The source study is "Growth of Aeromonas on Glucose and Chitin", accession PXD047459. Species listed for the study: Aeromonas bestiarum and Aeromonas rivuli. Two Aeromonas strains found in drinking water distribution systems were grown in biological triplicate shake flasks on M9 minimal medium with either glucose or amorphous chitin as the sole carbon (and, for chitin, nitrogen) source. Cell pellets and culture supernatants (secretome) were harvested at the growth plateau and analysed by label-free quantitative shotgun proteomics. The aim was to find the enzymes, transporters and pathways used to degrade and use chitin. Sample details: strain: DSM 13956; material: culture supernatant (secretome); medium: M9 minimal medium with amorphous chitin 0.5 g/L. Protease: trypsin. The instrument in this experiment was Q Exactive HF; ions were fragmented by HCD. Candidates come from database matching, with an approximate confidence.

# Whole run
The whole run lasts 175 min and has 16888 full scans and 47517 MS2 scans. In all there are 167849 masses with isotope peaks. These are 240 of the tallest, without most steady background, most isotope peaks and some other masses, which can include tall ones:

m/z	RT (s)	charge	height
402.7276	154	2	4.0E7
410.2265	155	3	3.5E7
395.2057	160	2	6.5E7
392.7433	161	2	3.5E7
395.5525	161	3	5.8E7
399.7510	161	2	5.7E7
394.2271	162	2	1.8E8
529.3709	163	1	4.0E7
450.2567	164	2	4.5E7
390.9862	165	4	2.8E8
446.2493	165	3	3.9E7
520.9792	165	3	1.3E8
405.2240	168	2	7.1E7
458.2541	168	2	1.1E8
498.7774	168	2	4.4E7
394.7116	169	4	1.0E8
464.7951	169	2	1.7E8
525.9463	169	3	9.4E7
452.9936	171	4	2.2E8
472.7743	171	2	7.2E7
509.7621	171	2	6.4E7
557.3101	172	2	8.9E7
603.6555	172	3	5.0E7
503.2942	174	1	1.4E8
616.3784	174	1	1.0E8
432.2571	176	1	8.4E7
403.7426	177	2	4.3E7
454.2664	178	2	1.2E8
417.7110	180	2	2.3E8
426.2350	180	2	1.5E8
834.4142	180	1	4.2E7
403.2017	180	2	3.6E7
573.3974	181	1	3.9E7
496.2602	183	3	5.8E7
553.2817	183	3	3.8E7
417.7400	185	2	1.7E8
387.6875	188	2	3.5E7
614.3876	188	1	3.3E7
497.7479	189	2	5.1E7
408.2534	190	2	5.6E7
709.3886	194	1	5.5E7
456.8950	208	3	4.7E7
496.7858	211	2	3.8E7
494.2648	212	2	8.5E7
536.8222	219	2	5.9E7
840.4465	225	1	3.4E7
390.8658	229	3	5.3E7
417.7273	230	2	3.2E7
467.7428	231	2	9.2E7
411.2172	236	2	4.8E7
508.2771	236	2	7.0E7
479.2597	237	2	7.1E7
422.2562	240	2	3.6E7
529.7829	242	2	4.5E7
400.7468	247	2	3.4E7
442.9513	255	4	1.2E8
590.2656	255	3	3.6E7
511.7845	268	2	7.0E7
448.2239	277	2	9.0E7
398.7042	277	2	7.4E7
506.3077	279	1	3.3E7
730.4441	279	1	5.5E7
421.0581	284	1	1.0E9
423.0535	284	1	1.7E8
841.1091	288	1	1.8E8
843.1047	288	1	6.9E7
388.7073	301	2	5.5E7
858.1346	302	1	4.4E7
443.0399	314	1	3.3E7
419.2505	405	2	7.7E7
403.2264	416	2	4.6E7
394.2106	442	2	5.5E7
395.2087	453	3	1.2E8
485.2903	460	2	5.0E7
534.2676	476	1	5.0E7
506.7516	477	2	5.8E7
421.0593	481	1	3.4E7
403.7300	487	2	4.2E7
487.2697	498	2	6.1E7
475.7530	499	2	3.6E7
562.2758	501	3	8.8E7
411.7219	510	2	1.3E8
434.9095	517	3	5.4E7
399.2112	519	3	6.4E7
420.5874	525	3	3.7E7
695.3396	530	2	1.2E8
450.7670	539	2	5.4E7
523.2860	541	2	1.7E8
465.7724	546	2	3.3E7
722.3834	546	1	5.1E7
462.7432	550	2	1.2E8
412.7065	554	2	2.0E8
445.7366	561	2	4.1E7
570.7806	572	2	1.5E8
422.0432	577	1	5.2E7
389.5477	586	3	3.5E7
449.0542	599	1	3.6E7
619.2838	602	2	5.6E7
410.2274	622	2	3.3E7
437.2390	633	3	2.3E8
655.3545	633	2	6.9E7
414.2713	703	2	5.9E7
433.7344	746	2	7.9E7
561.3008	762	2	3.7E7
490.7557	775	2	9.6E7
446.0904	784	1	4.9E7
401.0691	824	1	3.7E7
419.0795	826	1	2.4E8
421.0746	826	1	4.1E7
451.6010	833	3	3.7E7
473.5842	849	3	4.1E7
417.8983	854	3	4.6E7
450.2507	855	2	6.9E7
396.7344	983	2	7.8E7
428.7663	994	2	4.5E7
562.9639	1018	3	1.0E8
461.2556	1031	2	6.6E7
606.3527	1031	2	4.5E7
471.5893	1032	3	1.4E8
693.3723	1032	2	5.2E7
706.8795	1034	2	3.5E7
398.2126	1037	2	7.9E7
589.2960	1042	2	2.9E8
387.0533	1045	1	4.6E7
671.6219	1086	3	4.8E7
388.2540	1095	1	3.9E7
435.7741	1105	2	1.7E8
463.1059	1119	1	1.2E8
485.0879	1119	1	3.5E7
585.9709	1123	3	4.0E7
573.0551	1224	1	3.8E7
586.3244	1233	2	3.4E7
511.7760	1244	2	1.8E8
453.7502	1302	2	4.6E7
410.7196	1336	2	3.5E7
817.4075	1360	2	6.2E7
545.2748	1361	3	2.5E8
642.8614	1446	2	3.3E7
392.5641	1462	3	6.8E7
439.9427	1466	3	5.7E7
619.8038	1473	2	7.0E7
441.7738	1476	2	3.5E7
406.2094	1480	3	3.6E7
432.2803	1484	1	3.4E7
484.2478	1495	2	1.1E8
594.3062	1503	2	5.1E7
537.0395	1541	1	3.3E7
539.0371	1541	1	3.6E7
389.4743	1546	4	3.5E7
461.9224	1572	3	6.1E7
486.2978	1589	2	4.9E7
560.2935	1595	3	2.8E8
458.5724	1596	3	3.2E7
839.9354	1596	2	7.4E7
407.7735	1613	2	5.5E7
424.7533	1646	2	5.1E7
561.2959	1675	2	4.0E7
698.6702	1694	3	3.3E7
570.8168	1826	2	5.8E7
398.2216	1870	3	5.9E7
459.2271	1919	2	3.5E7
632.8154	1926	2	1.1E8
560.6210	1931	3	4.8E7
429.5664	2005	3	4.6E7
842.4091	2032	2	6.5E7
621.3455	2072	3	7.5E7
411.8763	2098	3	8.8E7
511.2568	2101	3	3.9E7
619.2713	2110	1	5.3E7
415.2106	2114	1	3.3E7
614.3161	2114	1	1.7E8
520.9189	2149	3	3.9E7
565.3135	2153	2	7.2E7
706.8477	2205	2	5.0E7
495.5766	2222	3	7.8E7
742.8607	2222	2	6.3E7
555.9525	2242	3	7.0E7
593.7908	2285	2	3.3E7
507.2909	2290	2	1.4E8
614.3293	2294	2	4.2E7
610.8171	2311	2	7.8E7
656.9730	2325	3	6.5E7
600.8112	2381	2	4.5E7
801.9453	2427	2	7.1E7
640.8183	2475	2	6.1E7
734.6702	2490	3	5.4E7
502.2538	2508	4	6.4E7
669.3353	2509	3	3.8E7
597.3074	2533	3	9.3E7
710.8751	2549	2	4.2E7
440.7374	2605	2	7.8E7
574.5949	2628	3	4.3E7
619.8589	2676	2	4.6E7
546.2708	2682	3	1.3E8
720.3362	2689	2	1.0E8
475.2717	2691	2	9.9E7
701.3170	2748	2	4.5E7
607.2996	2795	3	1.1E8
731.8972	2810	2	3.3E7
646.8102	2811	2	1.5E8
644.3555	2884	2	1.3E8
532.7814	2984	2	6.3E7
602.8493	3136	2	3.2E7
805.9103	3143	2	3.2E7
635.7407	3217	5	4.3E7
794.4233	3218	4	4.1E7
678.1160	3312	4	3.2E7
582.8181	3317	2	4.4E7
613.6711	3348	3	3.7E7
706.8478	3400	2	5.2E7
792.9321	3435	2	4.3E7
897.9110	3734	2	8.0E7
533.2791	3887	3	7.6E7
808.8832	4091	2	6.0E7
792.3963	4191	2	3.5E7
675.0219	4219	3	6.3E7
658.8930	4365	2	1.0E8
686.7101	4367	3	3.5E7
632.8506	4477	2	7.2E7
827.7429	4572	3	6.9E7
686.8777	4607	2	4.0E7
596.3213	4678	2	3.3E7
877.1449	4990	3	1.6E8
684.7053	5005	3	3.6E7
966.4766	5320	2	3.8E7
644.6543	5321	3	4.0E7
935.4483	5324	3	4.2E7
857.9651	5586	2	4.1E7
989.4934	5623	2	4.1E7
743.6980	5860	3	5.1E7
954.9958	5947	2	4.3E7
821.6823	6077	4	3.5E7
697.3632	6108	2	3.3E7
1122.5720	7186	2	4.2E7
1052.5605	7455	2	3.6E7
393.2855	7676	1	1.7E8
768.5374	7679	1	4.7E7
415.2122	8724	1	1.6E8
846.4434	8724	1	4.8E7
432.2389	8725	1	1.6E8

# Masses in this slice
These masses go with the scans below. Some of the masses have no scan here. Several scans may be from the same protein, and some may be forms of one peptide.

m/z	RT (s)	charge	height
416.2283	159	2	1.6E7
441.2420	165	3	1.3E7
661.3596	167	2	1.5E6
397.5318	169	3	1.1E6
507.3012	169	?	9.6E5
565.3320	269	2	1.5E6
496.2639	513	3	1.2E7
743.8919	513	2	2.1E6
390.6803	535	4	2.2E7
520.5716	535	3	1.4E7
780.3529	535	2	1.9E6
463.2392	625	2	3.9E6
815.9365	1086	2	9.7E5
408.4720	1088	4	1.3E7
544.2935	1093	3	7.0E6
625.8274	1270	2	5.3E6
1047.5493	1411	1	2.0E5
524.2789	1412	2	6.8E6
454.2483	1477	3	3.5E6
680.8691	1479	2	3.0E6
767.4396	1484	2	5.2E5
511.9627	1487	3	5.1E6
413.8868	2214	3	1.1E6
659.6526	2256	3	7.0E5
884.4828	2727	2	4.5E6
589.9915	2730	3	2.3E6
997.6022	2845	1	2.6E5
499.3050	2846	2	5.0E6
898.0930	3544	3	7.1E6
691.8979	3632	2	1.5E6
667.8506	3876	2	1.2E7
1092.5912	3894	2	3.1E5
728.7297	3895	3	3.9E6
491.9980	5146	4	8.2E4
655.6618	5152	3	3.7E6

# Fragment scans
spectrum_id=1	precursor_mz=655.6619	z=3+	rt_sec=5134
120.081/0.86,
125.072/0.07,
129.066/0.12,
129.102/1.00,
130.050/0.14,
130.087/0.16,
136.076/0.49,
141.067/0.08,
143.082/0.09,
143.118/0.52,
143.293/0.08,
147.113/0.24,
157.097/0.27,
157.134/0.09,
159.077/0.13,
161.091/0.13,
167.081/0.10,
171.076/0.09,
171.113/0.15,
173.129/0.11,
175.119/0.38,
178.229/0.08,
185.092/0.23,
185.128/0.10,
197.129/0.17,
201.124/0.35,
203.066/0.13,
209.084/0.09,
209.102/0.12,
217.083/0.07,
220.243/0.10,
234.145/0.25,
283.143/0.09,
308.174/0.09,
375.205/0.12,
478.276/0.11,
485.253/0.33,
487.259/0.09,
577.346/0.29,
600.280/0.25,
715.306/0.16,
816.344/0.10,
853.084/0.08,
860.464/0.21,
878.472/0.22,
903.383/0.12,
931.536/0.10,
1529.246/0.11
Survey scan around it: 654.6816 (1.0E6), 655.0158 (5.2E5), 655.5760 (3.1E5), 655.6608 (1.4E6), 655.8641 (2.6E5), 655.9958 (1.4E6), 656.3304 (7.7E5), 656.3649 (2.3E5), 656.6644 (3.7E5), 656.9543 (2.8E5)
Peptide call: GVIAHVVDSIASTDDFYR (confidence 99%)
Source protein: Pyruvate kinase (pykF, A0AAP4JBB8, Aeromonas bestiarum)
Ion assignments:
F immonium 120.081
a2 129.102
Y immonium 136.076
int. AS-H2O 141.067
b2 157.097
int. IA-CO 157.134
int. AS 159.077
int. SI-CO 173.129
y1 175.119
int. IA 185.128
int. SI 201.124
int. DS 203.066
int. AH 209.102
int. TD 217.083
int. AHV 308.174
b5 478.276
y3 485.253
b6 577.346
y4 600.280
y5 715.306
y6 816.344
b9-H2O 860.464
b9 878.472
y7 903.383

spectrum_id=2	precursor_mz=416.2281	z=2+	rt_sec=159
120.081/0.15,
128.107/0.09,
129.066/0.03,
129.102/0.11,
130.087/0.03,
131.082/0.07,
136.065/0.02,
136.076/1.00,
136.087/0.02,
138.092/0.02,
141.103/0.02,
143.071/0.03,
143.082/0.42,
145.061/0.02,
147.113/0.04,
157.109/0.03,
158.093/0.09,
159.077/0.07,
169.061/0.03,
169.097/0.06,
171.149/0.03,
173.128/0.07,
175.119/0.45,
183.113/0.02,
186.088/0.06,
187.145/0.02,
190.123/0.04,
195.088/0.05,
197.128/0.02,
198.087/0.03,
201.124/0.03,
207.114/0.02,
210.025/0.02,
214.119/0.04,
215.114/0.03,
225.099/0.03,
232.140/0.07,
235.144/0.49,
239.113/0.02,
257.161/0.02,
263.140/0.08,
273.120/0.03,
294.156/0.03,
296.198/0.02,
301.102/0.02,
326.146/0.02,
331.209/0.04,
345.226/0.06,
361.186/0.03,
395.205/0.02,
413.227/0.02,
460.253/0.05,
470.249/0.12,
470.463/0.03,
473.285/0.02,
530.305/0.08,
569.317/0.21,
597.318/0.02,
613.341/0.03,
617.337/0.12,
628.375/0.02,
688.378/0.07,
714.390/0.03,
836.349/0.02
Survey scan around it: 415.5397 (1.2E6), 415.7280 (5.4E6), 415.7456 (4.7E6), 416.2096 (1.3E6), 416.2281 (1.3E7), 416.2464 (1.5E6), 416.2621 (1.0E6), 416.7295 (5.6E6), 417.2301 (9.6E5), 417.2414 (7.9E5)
Peptide call: AAASGQIGR at M+1 (confidence 99%)
Source protein: Cytochrome c4 (OB935_16385, A0ABT7Q285, Aeromonas bestiarum)
Ion assignments:
b2 143.082
y1-H2O 157.109
y1-NH3 158.093
y1 175.119
b3 214.119
y2-NH3 215.114
y2 232.140
int. SGQ 273.120
y3 345.226
y4 473.285
y5 530.305
y6 617.337
y7 688.378

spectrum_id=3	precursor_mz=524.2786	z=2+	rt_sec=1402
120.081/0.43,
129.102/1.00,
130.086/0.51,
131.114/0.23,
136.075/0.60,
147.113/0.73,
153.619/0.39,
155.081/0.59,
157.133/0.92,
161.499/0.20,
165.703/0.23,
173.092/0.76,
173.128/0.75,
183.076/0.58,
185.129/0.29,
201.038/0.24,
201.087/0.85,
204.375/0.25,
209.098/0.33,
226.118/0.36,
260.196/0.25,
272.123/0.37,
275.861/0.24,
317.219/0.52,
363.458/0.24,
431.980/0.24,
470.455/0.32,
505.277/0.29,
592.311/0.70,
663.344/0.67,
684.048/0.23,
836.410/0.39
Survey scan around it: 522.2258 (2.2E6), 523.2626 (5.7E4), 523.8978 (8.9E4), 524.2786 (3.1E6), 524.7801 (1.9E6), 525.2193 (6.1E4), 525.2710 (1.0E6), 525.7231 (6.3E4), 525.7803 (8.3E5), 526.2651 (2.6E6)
Peptide call: EAALASGMGLK (confidence 99%)
Source protein: Pyruvate kinase (pykF, A0AAP4JBB8, Aeromonas bestiarum)
Ion assignments:
y1-H2O 129.102
y1-NH3 130.086
y1 147.113
int. AL-CO 157.133
a2 173.092
b2-H2O 183.076
int. AL 185.129
b2 201.087
y2 260.196
b3 272.123
y3 317.219
y5 505.277
y6 592.311
y7 663.344

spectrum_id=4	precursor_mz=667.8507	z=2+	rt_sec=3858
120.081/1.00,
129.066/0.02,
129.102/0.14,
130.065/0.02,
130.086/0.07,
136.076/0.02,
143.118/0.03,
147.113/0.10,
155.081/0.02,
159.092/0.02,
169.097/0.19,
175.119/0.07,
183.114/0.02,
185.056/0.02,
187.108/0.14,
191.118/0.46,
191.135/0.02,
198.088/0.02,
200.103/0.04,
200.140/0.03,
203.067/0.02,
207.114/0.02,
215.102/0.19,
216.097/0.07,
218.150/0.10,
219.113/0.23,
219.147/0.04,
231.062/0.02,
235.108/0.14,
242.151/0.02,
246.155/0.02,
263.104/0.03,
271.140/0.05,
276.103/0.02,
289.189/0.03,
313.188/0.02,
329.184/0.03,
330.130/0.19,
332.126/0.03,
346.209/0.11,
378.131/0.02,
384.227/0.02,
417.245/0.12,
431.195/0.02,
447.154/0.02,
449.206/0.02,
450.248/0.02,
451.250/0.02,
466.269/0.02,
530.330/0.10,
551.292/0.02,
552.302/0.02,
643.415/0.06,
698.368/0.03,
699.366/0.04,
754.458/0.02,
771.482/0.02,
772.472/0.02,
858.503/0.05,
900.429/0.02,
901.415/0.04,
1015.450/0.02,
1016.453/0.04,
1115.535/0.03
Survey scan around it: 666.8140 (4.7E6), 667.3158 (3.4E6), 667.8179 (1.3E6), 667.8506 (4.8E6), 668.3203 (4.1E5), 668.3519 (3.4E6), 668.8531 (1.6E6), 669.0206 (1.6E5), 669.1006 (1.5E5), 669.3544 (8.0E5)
Peptide call: VDDFSQIIAGAAK (confidence 99%)
Source protein: Triosephosphate isomerase (tpiA, A0ABT7PXQ7, Aeromonas bestiarum)
Ion assignments:
F immonium 120.081
int. AG 129.066
y1-H2O 129.102
y1-NH3 130.086
y1 147.113
a2 187.108
int. SQ-H2O 198.088
int. AGA 200.103
y2-H2O 200.140
int. DD-CO 203.067
int. FS-CO 207.114
b2 215.102
int. SQ 216.097
y2 218.150
int. DD 231.062
int. FS 235.108
int. QI 242.151
int. DF 263.104
int. AGAA 271.140
y3 289.189
int. IAGA 313.188
y4-NH3 329.184
b3 330.130
y4 346.209
int. DDF 378.131
y5 417.245
y6 530.330
y7 643.415
y9 858.503

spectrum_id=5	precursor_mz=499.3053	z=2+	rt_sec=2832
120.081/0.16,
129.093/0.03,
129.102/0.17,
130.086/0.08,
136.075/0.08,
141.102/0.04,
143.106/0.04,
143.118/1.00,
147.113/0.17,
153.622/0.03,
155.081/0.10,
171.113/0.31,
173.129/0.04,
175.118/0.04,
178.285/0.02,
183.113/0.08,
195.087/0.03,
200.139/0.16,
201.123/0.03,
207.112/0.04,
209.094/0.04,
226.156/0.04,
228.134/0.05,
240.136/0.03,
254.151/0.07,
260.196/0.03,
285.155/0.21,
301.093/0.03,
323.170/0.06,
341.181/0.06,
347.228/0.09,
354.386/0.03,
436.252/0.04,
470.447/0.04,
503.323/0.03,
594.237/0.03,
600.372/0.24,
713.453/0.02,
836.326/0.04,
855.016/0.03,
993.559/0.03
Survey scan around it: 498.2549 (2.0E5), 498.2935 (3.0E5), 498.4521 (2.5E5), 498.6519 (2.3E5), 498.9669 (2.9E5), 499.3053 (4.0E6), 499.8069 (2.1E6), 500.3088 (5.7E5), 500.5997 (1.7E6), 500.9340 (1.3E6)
Peptide call: GINLPGVSIK (confidence 99%)
Source protein: Pyruvate kinase (pykF, A0AAP4JBB8, Aeromonas bestiarum)
Ion assignments:
y1-H2O 129.102
y1-NH3 130.086
a2 143.118
y1 147.113
int. PG 155.081
b2 171.113
int. SI-CO 173.129
int. SI-H2O 183.113
int. IN-CO 200.139
int. SI 201.123
int. IN 228.134
int. PGV 254.151
y2 260.196
b3 285.155
int. PGVS 341.181
y3 347.228
y5 503.323
y6 600.372
y7 713.453

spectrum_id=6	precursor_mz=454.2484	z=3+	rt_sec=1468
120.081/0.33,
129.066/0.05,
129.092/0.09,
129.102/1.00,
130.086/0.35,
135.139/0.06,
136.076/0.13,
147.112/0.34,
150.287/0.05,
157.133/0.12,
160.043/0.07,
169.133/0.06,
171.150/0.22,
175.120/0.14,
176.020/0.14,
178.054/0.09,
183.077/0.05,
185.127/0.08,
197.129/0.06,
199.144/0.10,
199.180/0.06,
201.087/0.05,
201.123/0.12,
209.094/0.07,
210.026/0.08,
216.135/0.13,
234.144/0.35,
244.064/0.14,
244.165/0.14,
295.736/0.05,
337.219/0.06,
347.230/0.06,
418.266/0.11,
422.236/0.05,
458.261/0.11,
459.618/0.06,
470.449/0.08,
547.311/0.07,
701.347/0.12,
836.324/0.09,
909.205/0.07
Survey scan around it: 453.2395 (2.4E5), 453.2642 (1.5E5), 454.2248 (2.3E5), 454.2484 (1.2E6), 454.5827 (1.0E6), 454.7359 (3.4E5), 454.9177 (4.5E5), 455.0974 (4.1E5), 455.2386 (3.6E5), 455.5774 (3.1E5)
Peptide call: KLTDQDIEALSK (confidence 99%)
Source protein: Cytochrome c4 (OB935_16385, A0ABT7Q285, Aeromonas bestiarum)
Ion assignments:
y1-H2O 129.102
y1-NH3 130.086
y1 147.112
y4-NH3^2 201.123
y2-H2O 216.135
y2 234.144
y3 347.230
y4 418.266
b4 458.261
y5 547.311
b6 701.347

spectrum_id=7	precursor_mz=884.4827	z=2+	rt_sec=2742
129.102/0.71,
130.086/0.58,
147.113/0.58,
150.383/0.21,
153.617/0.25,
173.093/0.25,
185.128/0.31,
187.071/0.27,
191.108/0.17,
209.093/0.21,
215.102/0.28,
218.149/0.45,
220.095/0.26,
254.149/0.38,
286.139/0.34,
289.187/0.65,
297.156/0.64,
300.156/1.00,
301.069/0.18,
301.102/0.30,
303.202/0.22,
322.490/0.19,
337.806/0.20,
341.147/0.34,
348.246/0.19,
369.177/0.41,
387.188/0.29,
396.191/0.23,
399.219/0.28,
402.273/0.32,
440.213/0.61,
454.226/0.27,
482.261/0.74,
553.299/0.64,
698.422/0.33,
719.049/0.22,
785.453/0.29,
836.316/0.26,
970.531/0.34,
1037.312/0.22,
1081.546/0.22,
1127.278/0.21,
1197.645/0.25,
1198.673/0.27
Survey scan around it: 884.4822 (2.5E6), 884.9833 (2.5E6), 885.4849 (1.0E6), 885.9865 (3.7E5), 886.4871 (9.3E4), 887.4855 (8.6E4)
Peptide call: ATVDALVQGQSPAQIAAK (confidence 99%)
Source protein: Small ribosomal subunit protein uS5 (rpsE, A0AAP4JGH5, Aeromonas bestiarum)
Ion assignments:
y1-H2O 129.102
y1-NH3 130.086
y1 147.113
b2 173.093
int. AL 185.128
int. DA 187.071
int. VD 215.102
y2 218.149
b3-H2O 254.149
int. VDA 286.139
y3 289.187
int. PAQ 297.156
int. DAL 300.156
b4-H2O 369.177
b4 387.188
y4 402.273
b5-H2O 440.213
b6-H2O 553.299
y7 698.422
y8 785.453
y10 970.531
y12 1197.645

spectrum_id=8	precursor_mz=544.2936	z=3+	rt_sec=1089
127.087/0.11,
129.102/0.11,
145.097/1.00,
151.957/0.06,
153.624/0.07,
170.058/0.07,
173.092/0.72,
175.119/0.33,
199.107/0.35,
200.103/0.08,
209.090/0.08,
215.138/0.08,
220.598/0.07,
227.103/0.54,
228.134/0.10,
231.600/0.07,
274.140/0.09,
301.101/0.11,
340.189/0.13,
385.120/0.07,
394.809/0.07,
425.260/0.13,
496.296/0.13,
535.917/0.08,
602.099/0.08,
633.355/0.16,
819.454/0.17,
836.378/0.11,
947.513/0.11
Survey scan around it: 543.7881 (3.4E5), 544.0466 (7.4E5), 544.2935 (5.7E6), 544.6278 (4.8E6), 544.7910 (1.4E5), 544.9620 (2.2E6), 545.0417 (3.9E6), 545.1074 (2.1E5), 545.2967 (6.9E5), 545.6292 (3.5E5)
Peptide call: TATPEIAQSVHAHIR (confidence 99%)
Source protein: Triosephosphate isomerase (tpiA, A0ABT7PXQ7, Aeromonas bestiarum)
Ion assignments:
a2 145.097
b2 173.092
y1 175.119
int. TP 199.107
int. AQ 200.103
int. PE-H2O 209.090
int. PE 227.103
b3 274.140
y3 425.260
y4 496.296
y5 633.355
y7 819.454
y8 947.513

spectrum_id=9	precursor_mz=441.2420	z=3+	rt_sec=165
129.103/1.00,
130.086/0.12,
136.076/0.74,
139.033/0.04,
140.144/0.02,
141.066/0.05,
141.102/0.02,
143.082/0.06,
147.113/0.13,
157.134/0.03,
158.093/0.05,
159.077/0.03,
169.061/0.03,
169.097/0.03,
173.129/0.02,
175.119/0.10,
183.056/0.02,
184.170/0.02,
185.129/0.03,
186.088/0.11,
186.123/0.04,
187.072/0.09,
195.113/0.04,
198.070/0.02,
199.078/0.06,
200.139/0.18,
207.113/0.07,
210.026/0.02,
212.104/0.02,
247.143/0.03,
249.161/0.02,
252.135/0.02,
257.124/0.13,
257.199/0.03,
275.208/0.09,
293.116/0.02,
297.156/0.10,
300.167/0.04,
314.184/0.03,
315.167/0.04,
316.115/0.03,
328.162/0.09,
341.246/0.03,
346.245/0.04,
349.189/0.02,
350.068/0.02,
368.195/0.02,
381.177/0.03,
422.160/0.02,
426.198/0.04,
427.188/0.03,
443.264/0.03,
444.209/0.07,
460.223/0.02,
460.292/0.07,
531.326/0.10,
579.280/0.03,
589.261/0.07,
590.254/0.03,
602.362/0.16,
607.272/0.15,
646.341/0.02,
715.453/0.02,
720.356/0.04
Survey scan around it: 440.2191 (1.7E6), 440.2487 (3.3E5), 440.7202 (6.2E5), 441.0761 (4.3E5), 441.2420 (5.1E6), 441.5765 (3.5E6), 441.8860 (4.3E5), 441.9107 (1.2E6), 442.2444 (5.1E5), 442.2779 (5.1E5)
Peptide call: KGEEYLAANAKK (confidence 99%)
Source protein: Peptidyl-prolyl cis-trans isomerase (fkpA, A0AAP4J9D4, Aeromonas bestiarum)
Ion assignments:
y1-H2O 129.103
y1-NH3 130.086
Y immonium 136.076
int. AA 143.082
y1 147.113
int. LA-CO 157.134
int. AN-CO 158.093
int. GE-CO 159.077
int. GE-H2O 169.061
b2-NH3 169.097
int. LA 185.129
int. AN 186.088
b2 186.123
int. GE 187.072
int. AK 200.139
int. AAN 257.124
y2-H2O 257.199
y2 275.208
int. EY 293.116
b3-H2O 297.156
int. NAK 314.184
b3 315.167
int. GEE 316.115
int. AANA 328.162
y3 346.245
int. EEY 422.160
b4-H2O 426.198
y4-NH3 443.264
b4 444.209
y4 460.292
y5 531.326
a5 579.280
b5-H2O 589.261
y6 602.362
b5 607.272
y7 715.453
b6 720.356

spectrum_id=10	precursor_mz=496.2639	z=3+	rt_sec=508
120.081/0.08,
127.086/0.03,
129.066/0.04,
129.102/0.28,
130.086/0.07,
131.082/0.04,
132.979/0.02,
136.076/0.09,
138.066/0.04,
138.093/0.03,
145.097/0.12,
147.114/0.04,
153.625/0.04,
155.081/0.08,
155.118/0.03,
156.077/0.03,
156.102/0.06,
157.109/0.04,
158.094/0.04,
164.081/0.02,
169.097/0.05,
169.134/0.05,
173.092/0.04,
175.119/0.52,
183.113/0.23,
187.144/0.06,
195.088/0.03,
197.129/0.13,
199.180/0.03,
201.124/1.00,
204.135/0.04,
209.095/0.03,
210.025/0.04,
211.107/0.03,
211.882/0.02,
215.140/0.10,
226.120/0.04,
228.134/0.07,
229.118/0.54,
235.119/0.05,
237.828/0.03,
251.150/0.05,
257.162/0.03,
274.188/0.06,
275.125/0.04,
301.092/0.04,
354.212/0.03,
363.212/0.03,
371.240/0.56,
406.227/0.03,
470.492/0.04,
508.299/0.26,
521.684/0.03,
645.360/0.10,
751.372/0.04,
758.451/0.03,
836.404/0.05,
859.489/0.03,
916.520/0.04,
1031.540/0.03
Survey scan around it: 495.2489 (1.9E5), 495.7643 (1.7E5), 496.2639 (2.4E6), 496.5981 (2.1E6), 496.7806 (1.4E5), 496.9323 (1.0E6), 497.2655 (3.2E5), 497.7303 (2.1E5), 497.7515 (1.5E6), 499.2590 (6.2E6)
Peptide call: VELNN(deam)GTLHHPVR (confidence 90%)
Source protein: Small ribosomal subunit protein uS5 (rpsE, A0AAP4JGH5, Aeromonas bestiarum)
Ion assignments:
y1-H2O 157.109
y1-NH3 158.094
int. PV-CO 169.134
y1 175.119
int. TL-CO 187.144
int. PV 197.129
a2 201.124
b2-H2O 211.107
int. TL 215.140
int. LN 228.134
b2 229.118
int. HP 235.119
int. LH 251.150
y2-NH3 257.162
y2 274.188
int. HH 275.125
y3-NH3 354.212
y3 371.240
y4 508.299
y5 645.360
y7 859.489
y8 916.520
y9 1031.540

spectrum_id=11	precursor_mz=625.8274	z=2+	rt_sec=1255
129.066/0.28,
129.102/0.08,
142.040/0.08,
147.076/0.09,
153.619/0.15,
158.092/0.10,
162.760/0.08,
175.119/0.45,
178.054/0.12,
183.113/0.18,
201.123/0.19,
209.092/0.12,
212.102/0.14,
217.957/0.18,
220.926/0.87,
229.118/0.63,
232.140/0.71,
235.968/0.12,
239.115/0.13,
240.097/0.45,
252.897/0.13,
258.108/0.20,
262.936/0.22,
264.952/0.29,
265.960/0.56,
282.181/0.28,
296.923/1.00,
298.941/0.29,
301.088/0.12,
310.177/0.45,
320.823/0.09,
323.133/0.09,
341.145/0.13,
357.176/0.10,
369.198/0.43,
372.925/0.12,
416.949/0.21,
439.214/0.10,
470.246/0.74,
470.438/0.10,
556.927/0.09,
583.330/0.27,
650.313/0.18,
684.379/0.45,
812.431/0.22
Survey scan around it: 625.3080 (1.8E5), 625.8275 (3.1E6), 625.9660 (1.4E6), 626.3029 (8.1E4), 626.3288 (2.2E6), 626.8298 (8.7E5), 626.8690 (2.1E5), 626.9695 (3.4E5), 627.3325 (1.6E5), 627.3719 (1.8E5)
Peptide call: (pyro)-QVVEQTITHGR (confidence 99%)
Source protein: Cbb3-type cytochrome c oxidase subunit (ccoP, A0AAP4N344, Aeromonas bestiarum)
Ion assignments:
y1-NH3 158.092
y1 175.119
a2 183.113
y2 232.140
a3 282.181
b3 310.177
int. VEQ 357.176
y3 369.198
b4 439.214
y4 470.246
y5 583.330
b6-H2O 650.313
y6 684.379
y7 812.431

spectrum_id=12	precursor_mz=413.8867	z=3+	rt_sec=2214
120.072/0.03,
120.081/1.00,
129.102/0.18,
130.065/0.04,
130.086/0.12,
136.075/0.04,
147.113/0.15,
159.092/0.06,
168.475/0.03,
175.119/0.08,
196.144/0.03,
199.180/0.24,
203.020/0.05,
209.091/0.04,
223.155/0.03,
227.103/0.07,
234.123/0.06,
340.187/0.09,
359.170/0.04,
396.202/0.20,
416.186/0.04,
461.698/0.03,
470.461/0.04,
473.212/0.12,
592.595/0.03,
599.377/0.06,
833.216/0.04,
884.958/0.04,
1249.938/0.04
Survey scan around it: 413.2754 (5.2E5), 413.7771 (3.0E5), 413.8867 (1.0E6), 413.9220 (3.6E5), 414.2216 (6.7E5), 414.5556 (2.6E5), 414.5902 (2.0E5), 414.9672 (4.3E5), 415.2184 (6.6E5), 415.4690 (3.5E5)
Peptide call: no reliable match

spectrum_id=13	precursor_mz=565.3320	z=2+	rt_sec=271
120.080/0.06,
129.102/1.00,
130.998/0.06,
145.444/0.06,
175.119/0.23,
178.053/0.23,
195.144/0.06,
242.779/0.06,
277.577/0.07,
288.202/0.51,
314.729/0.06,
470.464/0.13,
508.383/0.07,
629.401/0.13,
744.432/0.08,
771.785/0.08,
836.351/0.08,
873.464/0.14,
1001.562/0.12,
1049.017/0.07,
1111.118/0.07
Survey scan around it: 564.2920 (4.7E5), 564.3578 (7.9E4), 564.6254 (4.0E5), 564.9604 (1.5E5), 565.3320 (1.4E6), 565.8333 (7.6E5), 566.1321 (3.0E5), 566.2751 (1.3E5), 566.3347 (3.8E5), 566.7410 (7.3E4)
Peptide call: KKEDVLEIR (confidence 99%)
Source protein: Pyruvate kinase (pykF, A0AAP4JBB8, Aeromonas bestiarum)
Ion assignments:
y1 175.119
y2 288.202
y5 629.401
y6 744.432
y7 873.464
y8 1001.562

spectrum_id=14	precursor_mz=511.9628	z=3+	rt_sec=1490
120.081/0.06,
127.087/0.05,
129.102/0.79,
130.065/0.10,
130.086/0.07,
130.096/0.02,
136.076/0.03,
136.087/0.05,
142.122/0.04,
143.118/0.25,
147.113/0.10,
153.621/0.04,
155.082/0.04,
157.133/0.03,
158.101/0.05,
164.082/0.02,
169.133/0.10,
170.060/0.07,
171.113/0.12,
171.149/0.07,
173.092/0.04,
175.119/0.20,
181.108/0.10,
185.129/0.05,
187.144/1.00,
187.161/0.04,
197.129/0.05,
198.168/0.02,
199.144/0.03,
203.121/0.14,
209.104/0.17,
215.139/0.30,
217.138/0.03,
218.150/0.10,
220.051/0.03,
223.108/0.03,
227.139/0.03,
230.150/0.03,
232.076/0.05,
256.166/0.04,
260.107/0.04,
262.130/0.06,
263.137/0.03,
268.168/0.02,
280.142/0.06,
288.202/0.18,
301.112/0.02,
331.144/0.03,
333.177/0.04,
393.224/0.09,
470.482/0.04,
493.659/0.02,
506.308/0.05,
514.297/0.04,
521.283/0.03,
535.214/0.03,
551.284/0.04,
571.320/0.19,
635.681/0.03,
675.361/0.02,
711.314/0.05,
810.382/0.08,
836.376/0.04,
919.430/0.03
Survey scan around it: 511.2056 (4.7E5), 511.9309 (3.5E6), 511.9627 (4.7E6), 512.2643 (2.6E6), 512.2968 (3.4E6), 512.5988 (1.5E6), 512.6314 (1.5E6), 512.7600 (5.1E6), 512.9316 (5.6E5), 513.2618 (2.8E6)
Peptide call: HAAILLDTKGPEIR (confidence 95%)
Source protein: Pyruvate kinase (pykF, A0AAP4JBB8, Aeromonas bestiarum)
Ion assignments:
y1 175.119
a2 181.108
b2 209.104
b3-H2O 262.130
b3 280.142
y2 288.202
b4 393.224
b5 506.308
y4 514.297
y5 571.320

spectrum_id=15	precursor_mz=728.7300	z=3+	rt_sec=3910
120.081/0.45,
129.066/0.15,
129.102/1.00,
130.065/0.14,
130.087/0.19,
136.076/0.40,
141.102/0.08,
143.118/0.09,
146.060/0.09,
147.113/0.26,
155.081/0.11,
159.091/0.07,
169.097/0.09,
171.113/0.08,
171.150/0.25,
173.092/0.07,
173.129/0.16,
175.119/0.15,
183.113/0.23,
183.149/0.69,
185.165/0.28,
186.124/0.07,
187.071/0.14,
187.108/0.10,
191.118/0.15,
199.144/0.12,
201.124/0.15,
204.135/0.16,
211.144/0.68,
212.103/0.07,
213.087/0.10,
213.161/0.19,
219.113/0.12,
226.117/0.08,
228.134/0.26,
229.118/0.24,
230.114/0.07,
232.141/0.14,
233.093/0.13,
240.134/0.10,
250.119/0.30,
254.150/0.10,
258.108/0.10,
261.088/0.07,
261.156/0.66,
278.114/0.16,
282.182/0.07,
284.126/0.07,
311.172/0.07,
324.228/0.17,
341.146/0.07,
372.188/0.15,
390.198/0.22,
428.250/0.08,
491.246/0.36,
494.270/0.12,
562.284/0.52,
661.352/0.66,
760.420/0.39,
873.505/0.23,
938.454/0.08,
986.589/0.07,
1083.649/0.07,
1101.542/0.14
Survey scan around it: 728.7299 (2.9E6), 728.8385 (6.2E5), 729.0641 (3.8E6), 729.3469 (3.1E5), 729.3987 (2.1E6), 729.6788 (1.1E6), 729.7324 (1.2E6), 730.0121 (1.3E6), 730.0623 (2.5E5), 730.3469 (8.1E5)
Peptide call: GAVETSEKLDAPLIVVATEGGK (confidence 99%)
Source protein: Pyruvate kinase (pykF, A0AAP4JBB8, Aeromonas bestiarum)
Ion assignments:
b2 129.066
y1-H2O 129.102
y1-NH3 130.087
y1 147.113
y2-H2O 186.124
y2-NH3 187.108
y2 204.135
b3 228.134
y3 261.156
int. APL 282.182
int. DAP 284.126
int. PLI 324.228
y4-H2O 372.188
y4 390.198
y9-H2O^2 428.250
y5 491.246
y6 562.284
y7 661.352
y8 760.420
y9 873.505
y10 986.589
y11 1083.649
b11 1101.542

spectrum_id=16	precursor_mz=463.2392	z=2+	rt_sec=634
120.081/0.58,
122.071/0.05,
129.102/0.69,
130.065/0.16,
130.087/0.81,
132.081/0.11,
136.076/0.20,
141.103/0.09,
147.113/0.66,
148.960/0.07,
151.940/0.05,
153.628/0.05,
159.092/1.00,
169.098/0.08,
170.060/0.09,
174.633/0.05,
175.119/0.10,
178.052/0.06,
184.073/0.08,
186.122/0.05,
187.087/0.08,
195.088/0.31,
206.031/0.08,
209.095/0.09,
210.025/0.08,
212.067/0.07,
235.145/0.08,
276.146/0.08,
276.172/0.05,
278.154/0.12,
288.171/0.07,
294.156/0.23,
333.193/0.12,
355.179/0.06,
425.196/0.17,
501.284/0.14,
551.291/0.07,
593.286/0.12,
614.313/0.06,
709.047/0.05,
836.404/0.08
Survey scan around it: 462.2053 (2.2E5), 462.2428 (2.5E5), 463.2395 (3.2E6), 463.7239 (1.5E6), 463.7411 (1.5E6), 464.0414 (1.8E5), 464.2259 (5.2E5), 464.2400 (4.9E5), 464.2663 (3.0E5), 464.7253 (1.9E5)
Peptide call: HGVMPAWK (confidence 80%)
Source protein: Cbb3-type cytochrome c oxidase subunit (ccoP, A0AAP4N344, Aeromonas bestiarum), if the peptide is right
Ion assignments:
y1-H2O 129.102
y1-NH3 130.087
int. PA-CO 141.103
y1 147.113
W immonium 159.092
int. PA 169.098
b2 195.088
b3-H2O 276.146
b3 294.156
y2 333.193
int. PAW 355.179
b4 425.196
y4 501.284
b6 593.286

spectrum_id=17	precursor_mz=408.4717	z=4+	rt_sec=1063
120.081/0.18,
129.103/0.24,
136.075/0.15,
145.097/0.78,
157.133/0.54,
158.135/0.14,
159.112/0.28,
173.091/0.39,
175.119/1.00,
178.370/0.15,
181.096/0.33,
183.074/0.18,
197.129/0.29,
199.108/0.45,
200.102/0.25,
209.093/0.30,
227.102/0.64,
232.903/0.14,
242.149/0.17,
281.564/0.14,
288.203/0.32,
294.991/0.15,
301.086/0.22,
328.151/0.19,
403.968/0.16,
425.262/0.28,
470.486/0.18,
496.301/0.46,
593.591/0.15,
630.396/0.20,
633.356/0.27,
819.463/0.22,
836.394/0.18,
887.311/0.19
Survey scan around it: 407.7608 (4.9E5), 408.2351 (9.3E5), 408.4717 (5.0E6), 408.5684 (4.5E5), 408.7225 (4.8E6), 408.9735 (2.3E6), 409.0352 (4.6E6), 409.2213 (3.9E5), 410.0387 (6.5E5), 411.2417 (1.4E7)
Same neutral mass as scan 8, at another charge and at about the same time. Shared peaks include scan 8's b2, y1, y3, y4, y5 and y7.
Peptide call: TATPEIAQSVHAHIR (confidence 99%)
Source protein: Triosephosphate isomerase (tpiA, A0ABT7PXQ7, Aeromonas bestiarum)
Ion assignments:
a2 145.097
b2 173.091
y1 175.119
y2 288.203
int. TPE 328.151
p-H2O^4 403.968
y3 425.262
y4 496.301
y5 633.356
y7 819.463

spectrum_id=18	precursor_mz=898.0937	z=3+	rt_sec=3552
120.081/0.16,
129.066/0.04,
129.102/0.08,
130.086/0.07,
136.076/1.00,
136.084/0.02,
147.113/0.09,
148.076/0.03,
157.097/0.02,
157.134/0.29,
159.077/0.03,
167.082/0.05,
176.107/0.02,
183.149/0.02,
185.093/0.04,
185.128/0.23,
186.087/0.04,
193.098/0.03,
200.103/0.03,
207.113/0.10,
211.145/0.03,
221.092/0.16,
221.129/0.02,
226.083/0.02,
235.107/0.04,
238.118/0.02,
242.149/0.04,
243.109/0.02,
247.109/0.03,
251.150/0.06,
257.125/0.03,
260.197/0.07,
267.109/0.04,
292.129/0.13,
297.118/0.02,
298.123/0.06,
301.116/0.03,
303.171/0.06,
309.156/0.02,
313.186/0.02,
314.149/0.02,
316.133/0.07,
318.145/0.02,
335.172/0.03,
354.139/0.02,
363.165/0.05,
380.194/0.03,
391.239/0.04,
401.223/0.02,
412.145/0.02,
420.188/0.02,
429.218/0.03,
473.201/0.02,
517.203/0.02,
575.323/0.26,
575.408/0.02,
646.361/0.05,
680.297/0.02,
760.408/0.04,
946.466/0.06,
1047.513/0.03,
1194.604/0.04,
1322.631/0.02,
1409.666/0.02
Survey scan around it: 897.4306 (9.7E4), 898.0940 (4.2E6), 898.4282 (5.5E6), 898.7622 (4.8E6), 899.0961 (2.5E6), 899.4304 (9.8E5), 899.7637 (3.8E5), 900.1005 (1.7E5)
Peptide call: IAYGAQNADLHESGAFTGENAPSMLK (confidence 90%)
Source protein: Triosephosphate isomerase (tpiA, A0ABT7PXQ7, Aeromonas bestiarum)
Ion assignments:
F immonium 120.081
int. GA 129.066
y1-H2O 129.102
y1-NH3 130.086
Y immonium 136.076
y1 147.113
int. PS-CO 157.097
a2 157.134
int. TG 159.077
int. PS-H2O 167.082
int. PS 185.093
b2 185.128
int. NA 186.087
int. YG-CO 193.098
int. AQ 200.103
int. AY-CO 207.113
int. YG 221.092
int. AY 235.107
int. QN 243.109
int. LH 251.150
int. GAQ 257.125
y2 260.197
int. HE 267.109
int. AYG 292.129
int. PSM-H2O 298.123
int. NAD 301.116
int. PSM 316.133
int. HES 354.139
int. AYGA 363.165
int. LHE 380.194
y3 391.239
int. YGAQ 420.188
int. PSML 429.218
y5 575.323
y6 646.361
y7 760.408
y9 946.466
y10 1047.513
y13 1322.631
y14 1409.666

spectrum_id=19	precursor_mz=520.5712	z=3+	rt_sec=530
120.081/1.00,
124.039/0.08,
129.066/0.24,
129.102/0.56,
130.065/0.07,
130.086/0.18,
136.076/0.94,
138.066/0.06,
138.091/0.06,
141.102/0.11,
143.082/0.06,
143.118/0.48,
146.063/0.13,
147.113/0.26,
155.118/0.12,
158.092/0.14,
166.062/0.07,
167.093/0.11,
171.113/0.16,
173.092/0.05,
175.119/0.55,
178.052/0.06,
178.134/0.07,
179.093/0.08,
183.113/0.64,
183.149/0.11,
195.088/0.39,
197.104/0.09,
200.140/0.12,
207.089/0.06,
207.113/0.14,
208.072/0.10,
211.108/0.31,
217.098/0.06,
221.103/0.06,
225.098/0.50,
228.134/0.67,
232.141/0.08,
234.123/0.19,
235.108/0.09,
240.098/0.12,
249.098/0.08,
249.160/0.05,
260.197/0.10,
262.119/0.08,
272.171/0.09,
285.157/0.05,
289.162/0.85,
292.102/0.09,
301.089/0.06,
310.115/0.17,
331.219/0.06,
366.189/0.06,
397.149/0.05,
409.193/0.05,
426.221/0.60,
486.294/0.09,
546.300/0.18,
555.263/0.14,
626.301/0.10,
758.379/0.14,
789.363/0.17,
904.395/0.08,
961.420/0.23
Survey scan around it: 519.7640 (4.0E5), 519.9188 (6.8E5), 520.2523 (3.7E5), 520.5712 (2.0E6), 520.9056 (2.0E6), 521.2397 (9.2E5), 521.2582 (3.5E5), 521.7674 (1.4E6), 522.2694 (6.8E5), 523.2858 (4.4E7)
Peptide call: LNFSHGDYAEHGGR (confidence 99%)
Source protein: Pyruvate kinase (pykF, A0AAP4JBB8, Aeromonas bestiarum)
Ion assignments:
F immonium 120.081
Y immonium 136.076
y1-NH3 158.092
int. HG-CO 167.093
y1 175.119
int. HG 195.088
int. SH-CO 197.104
a2 200.140
int. SH-H2O 207.089
int. FS-CO 207.113
b2-NH3 211.108
int. FS-H2O 217.098
int. SH 225.098
b2 228.134
y2 232.141
int. NF-CO 234.123
int. FS 235.108
int. NF 262.119
y3 289.162
int. HGD 310.115
int. SHGD 397.149
y4-NH3 409.193
y4 426.221
y5 555.263
y6 626.301
y7 789.363
y8 904.395
y9 961.420

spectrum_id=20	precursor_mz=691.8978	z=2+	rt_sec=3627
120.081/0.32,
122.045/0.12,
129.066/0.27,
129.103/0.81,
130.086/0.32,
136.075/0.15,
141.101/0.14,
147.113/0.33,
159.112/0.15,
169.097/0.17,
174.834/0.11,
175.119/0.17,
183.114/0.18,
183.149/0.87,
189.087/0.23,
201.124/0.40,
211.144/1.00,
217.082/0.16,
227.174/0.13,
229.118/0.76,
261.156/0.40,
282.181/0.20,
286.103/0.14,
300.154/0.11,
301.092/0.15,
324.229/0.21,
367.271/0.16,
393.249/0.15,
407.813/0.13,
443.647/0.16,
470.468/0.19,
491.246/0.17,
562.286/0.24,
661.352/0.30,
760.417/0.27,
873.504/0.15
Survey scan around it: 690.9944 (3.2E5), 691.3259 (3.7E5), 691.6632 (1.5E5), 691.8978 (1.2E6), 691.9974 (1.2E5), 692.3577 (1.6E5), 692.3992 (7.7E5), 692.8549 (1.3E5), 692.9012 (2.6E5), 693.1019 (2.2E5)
Against scan 15, this peptide measures about 801.39 Da lighter. The peaks in common include scan 15's y1, y3, y5, y6, y7, y8 and y9. Shifted by that mass: that scan's b11 to 300.154 (b3 here).
Peptide call: LDAPLIVVATEGGK (confidence 99%)
Source protein: Pyruvate kinase (pykF, A0AAP4JBB8, Aeromonas bestiarum)
Ion assignments:
y1-H2O 129.103
y1-NH3 130.086
y1 147.113
a2 201.124
b2 229.118
y3 261.156
int. APL 282.181
b3 300.154
int. PLI 324.229
y5 491.246
y6 562.286
y7 661.352
y8 760.417
y9 873.504

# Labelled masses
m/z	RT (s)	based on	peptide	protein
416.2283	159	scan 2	AAASGQIGR at M+1	Cytochrome c4 (A0ABT7Q285)
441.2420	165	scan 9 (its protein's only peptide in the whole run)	KGEEYLAANAKK	fkpA (rests on one peptide)
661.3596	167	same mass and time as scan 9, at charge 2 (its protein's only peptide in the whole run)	KGEEYLAANAKK	fkpA (rests on one peptide)
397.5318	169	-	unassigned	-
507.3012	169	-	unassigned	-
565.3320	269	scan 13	KKEDVLEIR	pykF
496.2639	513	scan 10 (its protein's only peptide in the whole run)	VELNN(deam)GTLHHPVR	rpsE (rests on one peptide)
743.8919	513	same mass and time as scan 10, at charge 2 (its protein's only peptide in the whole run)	VELNN(deam)GTLHHPVR	rpsE (rests on one peptide)
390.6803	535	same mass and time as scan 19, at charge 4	LNFSHGDYAEHGGR	pykF
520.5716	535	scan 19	LNFSHGDYAEHGGR	pykF
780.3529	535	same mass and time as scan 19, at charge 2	LNFSHGDYAEHGGR	pykF
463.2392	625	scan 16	HGVMPAWK (uncertain)	ccoP, if the peptide is right
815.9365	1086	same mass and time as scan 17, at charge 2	TATPEIAQSVHAHIR	tpiA
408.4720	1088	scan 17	TATPEIAQSVHAHIR	tpiA
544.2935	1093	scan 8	TATPEIAQSVHAHIR	tpiA
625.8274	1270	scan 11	(pyro)-QVVEQTITHGR	ccoP
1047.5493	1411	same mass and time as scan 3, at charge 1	EAALASGMGLK	pykF
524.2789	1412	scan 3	EAALASGMGLK	pykF
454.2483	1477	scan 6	KLTDQDIEALSK	Cytochrome c4 (A0ABT7Q285)
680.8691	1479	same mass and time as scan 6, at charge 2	KLTDQDIEALSK	Cytochrome c4 (A0ABT7Q285)
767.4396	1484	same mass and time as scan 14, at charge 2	HAAILLDTKGPEIR	pykF
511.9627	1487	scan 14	HAAILLDTKGPEIR	pykF
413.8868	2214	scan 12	unassigned	-
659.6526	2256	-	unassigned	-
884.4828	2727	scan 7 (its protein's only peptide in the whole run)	ATVDALVQGQSPAQIAAK	rpsE (rests on one peptide)
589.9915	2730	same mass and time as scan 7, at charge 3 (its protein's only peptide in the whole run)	ATVDALVQGQSPAQIAAK	rpsE (rests on one peptide)
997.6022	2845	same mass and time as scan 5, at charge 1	GINLPGVSIK	pykF
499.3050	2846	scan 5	GINLPGVSIK	pykF
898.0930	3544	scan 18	IAYGAQNADLHESGAFTGENAPSMLK	tpiA
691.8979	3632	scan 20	LDAPLIVVATEGGK	pykF
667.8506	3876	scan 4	VDDFSQIIAGAAK	tpiA
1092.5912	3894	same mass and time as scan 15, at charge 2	GAVETSEKLDAPLIVVATEGGK	pykF
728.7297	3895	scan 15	GAVETSEKLDAPLIVVATEGGK	pykF
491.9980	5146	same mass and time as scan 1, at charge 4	GVIAHVVDSIASTDDFYR	pykF
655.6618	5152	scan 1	GVIAHVVDSIASTDDFYR	pykF

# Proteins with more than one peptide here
- Scans 1, 3, 5, 13, 14, 15, 19 and 20: 8 peptides of Pyruvate kinase (pykF, A0AAP4JBB8, Aeromonas bestiarum). These scans cover residues 33-46, 60-73, 157-166, 196-204, 361-382, 414-431 and 435-445 of its 470 residues.
- Scans 2 and 6: 2 peptides of Cytochrome c4 (OB935_16385, A0ABT7Q285, Aeromonas bestiarum). These scans cover residues 69-77 and 188-199 of its 205 residues.
- Scans 4, 8, 17 and 18: 3 peptides of Triosephosphate isomerase (tpiA, A0ABT7PXQ7, Aeromonas bestiarum). These scans cover residues 59-84, 177-191 and 239-251 of its 251 residues.
- Scans 7 and 10: 2 peptides of Small ribosomal subunit protein uS5 (rpsE, A0AAP4JGH5, Aeromonas bestiarum). These scans cover residues 74-86 and 139-156 of its 166 residues.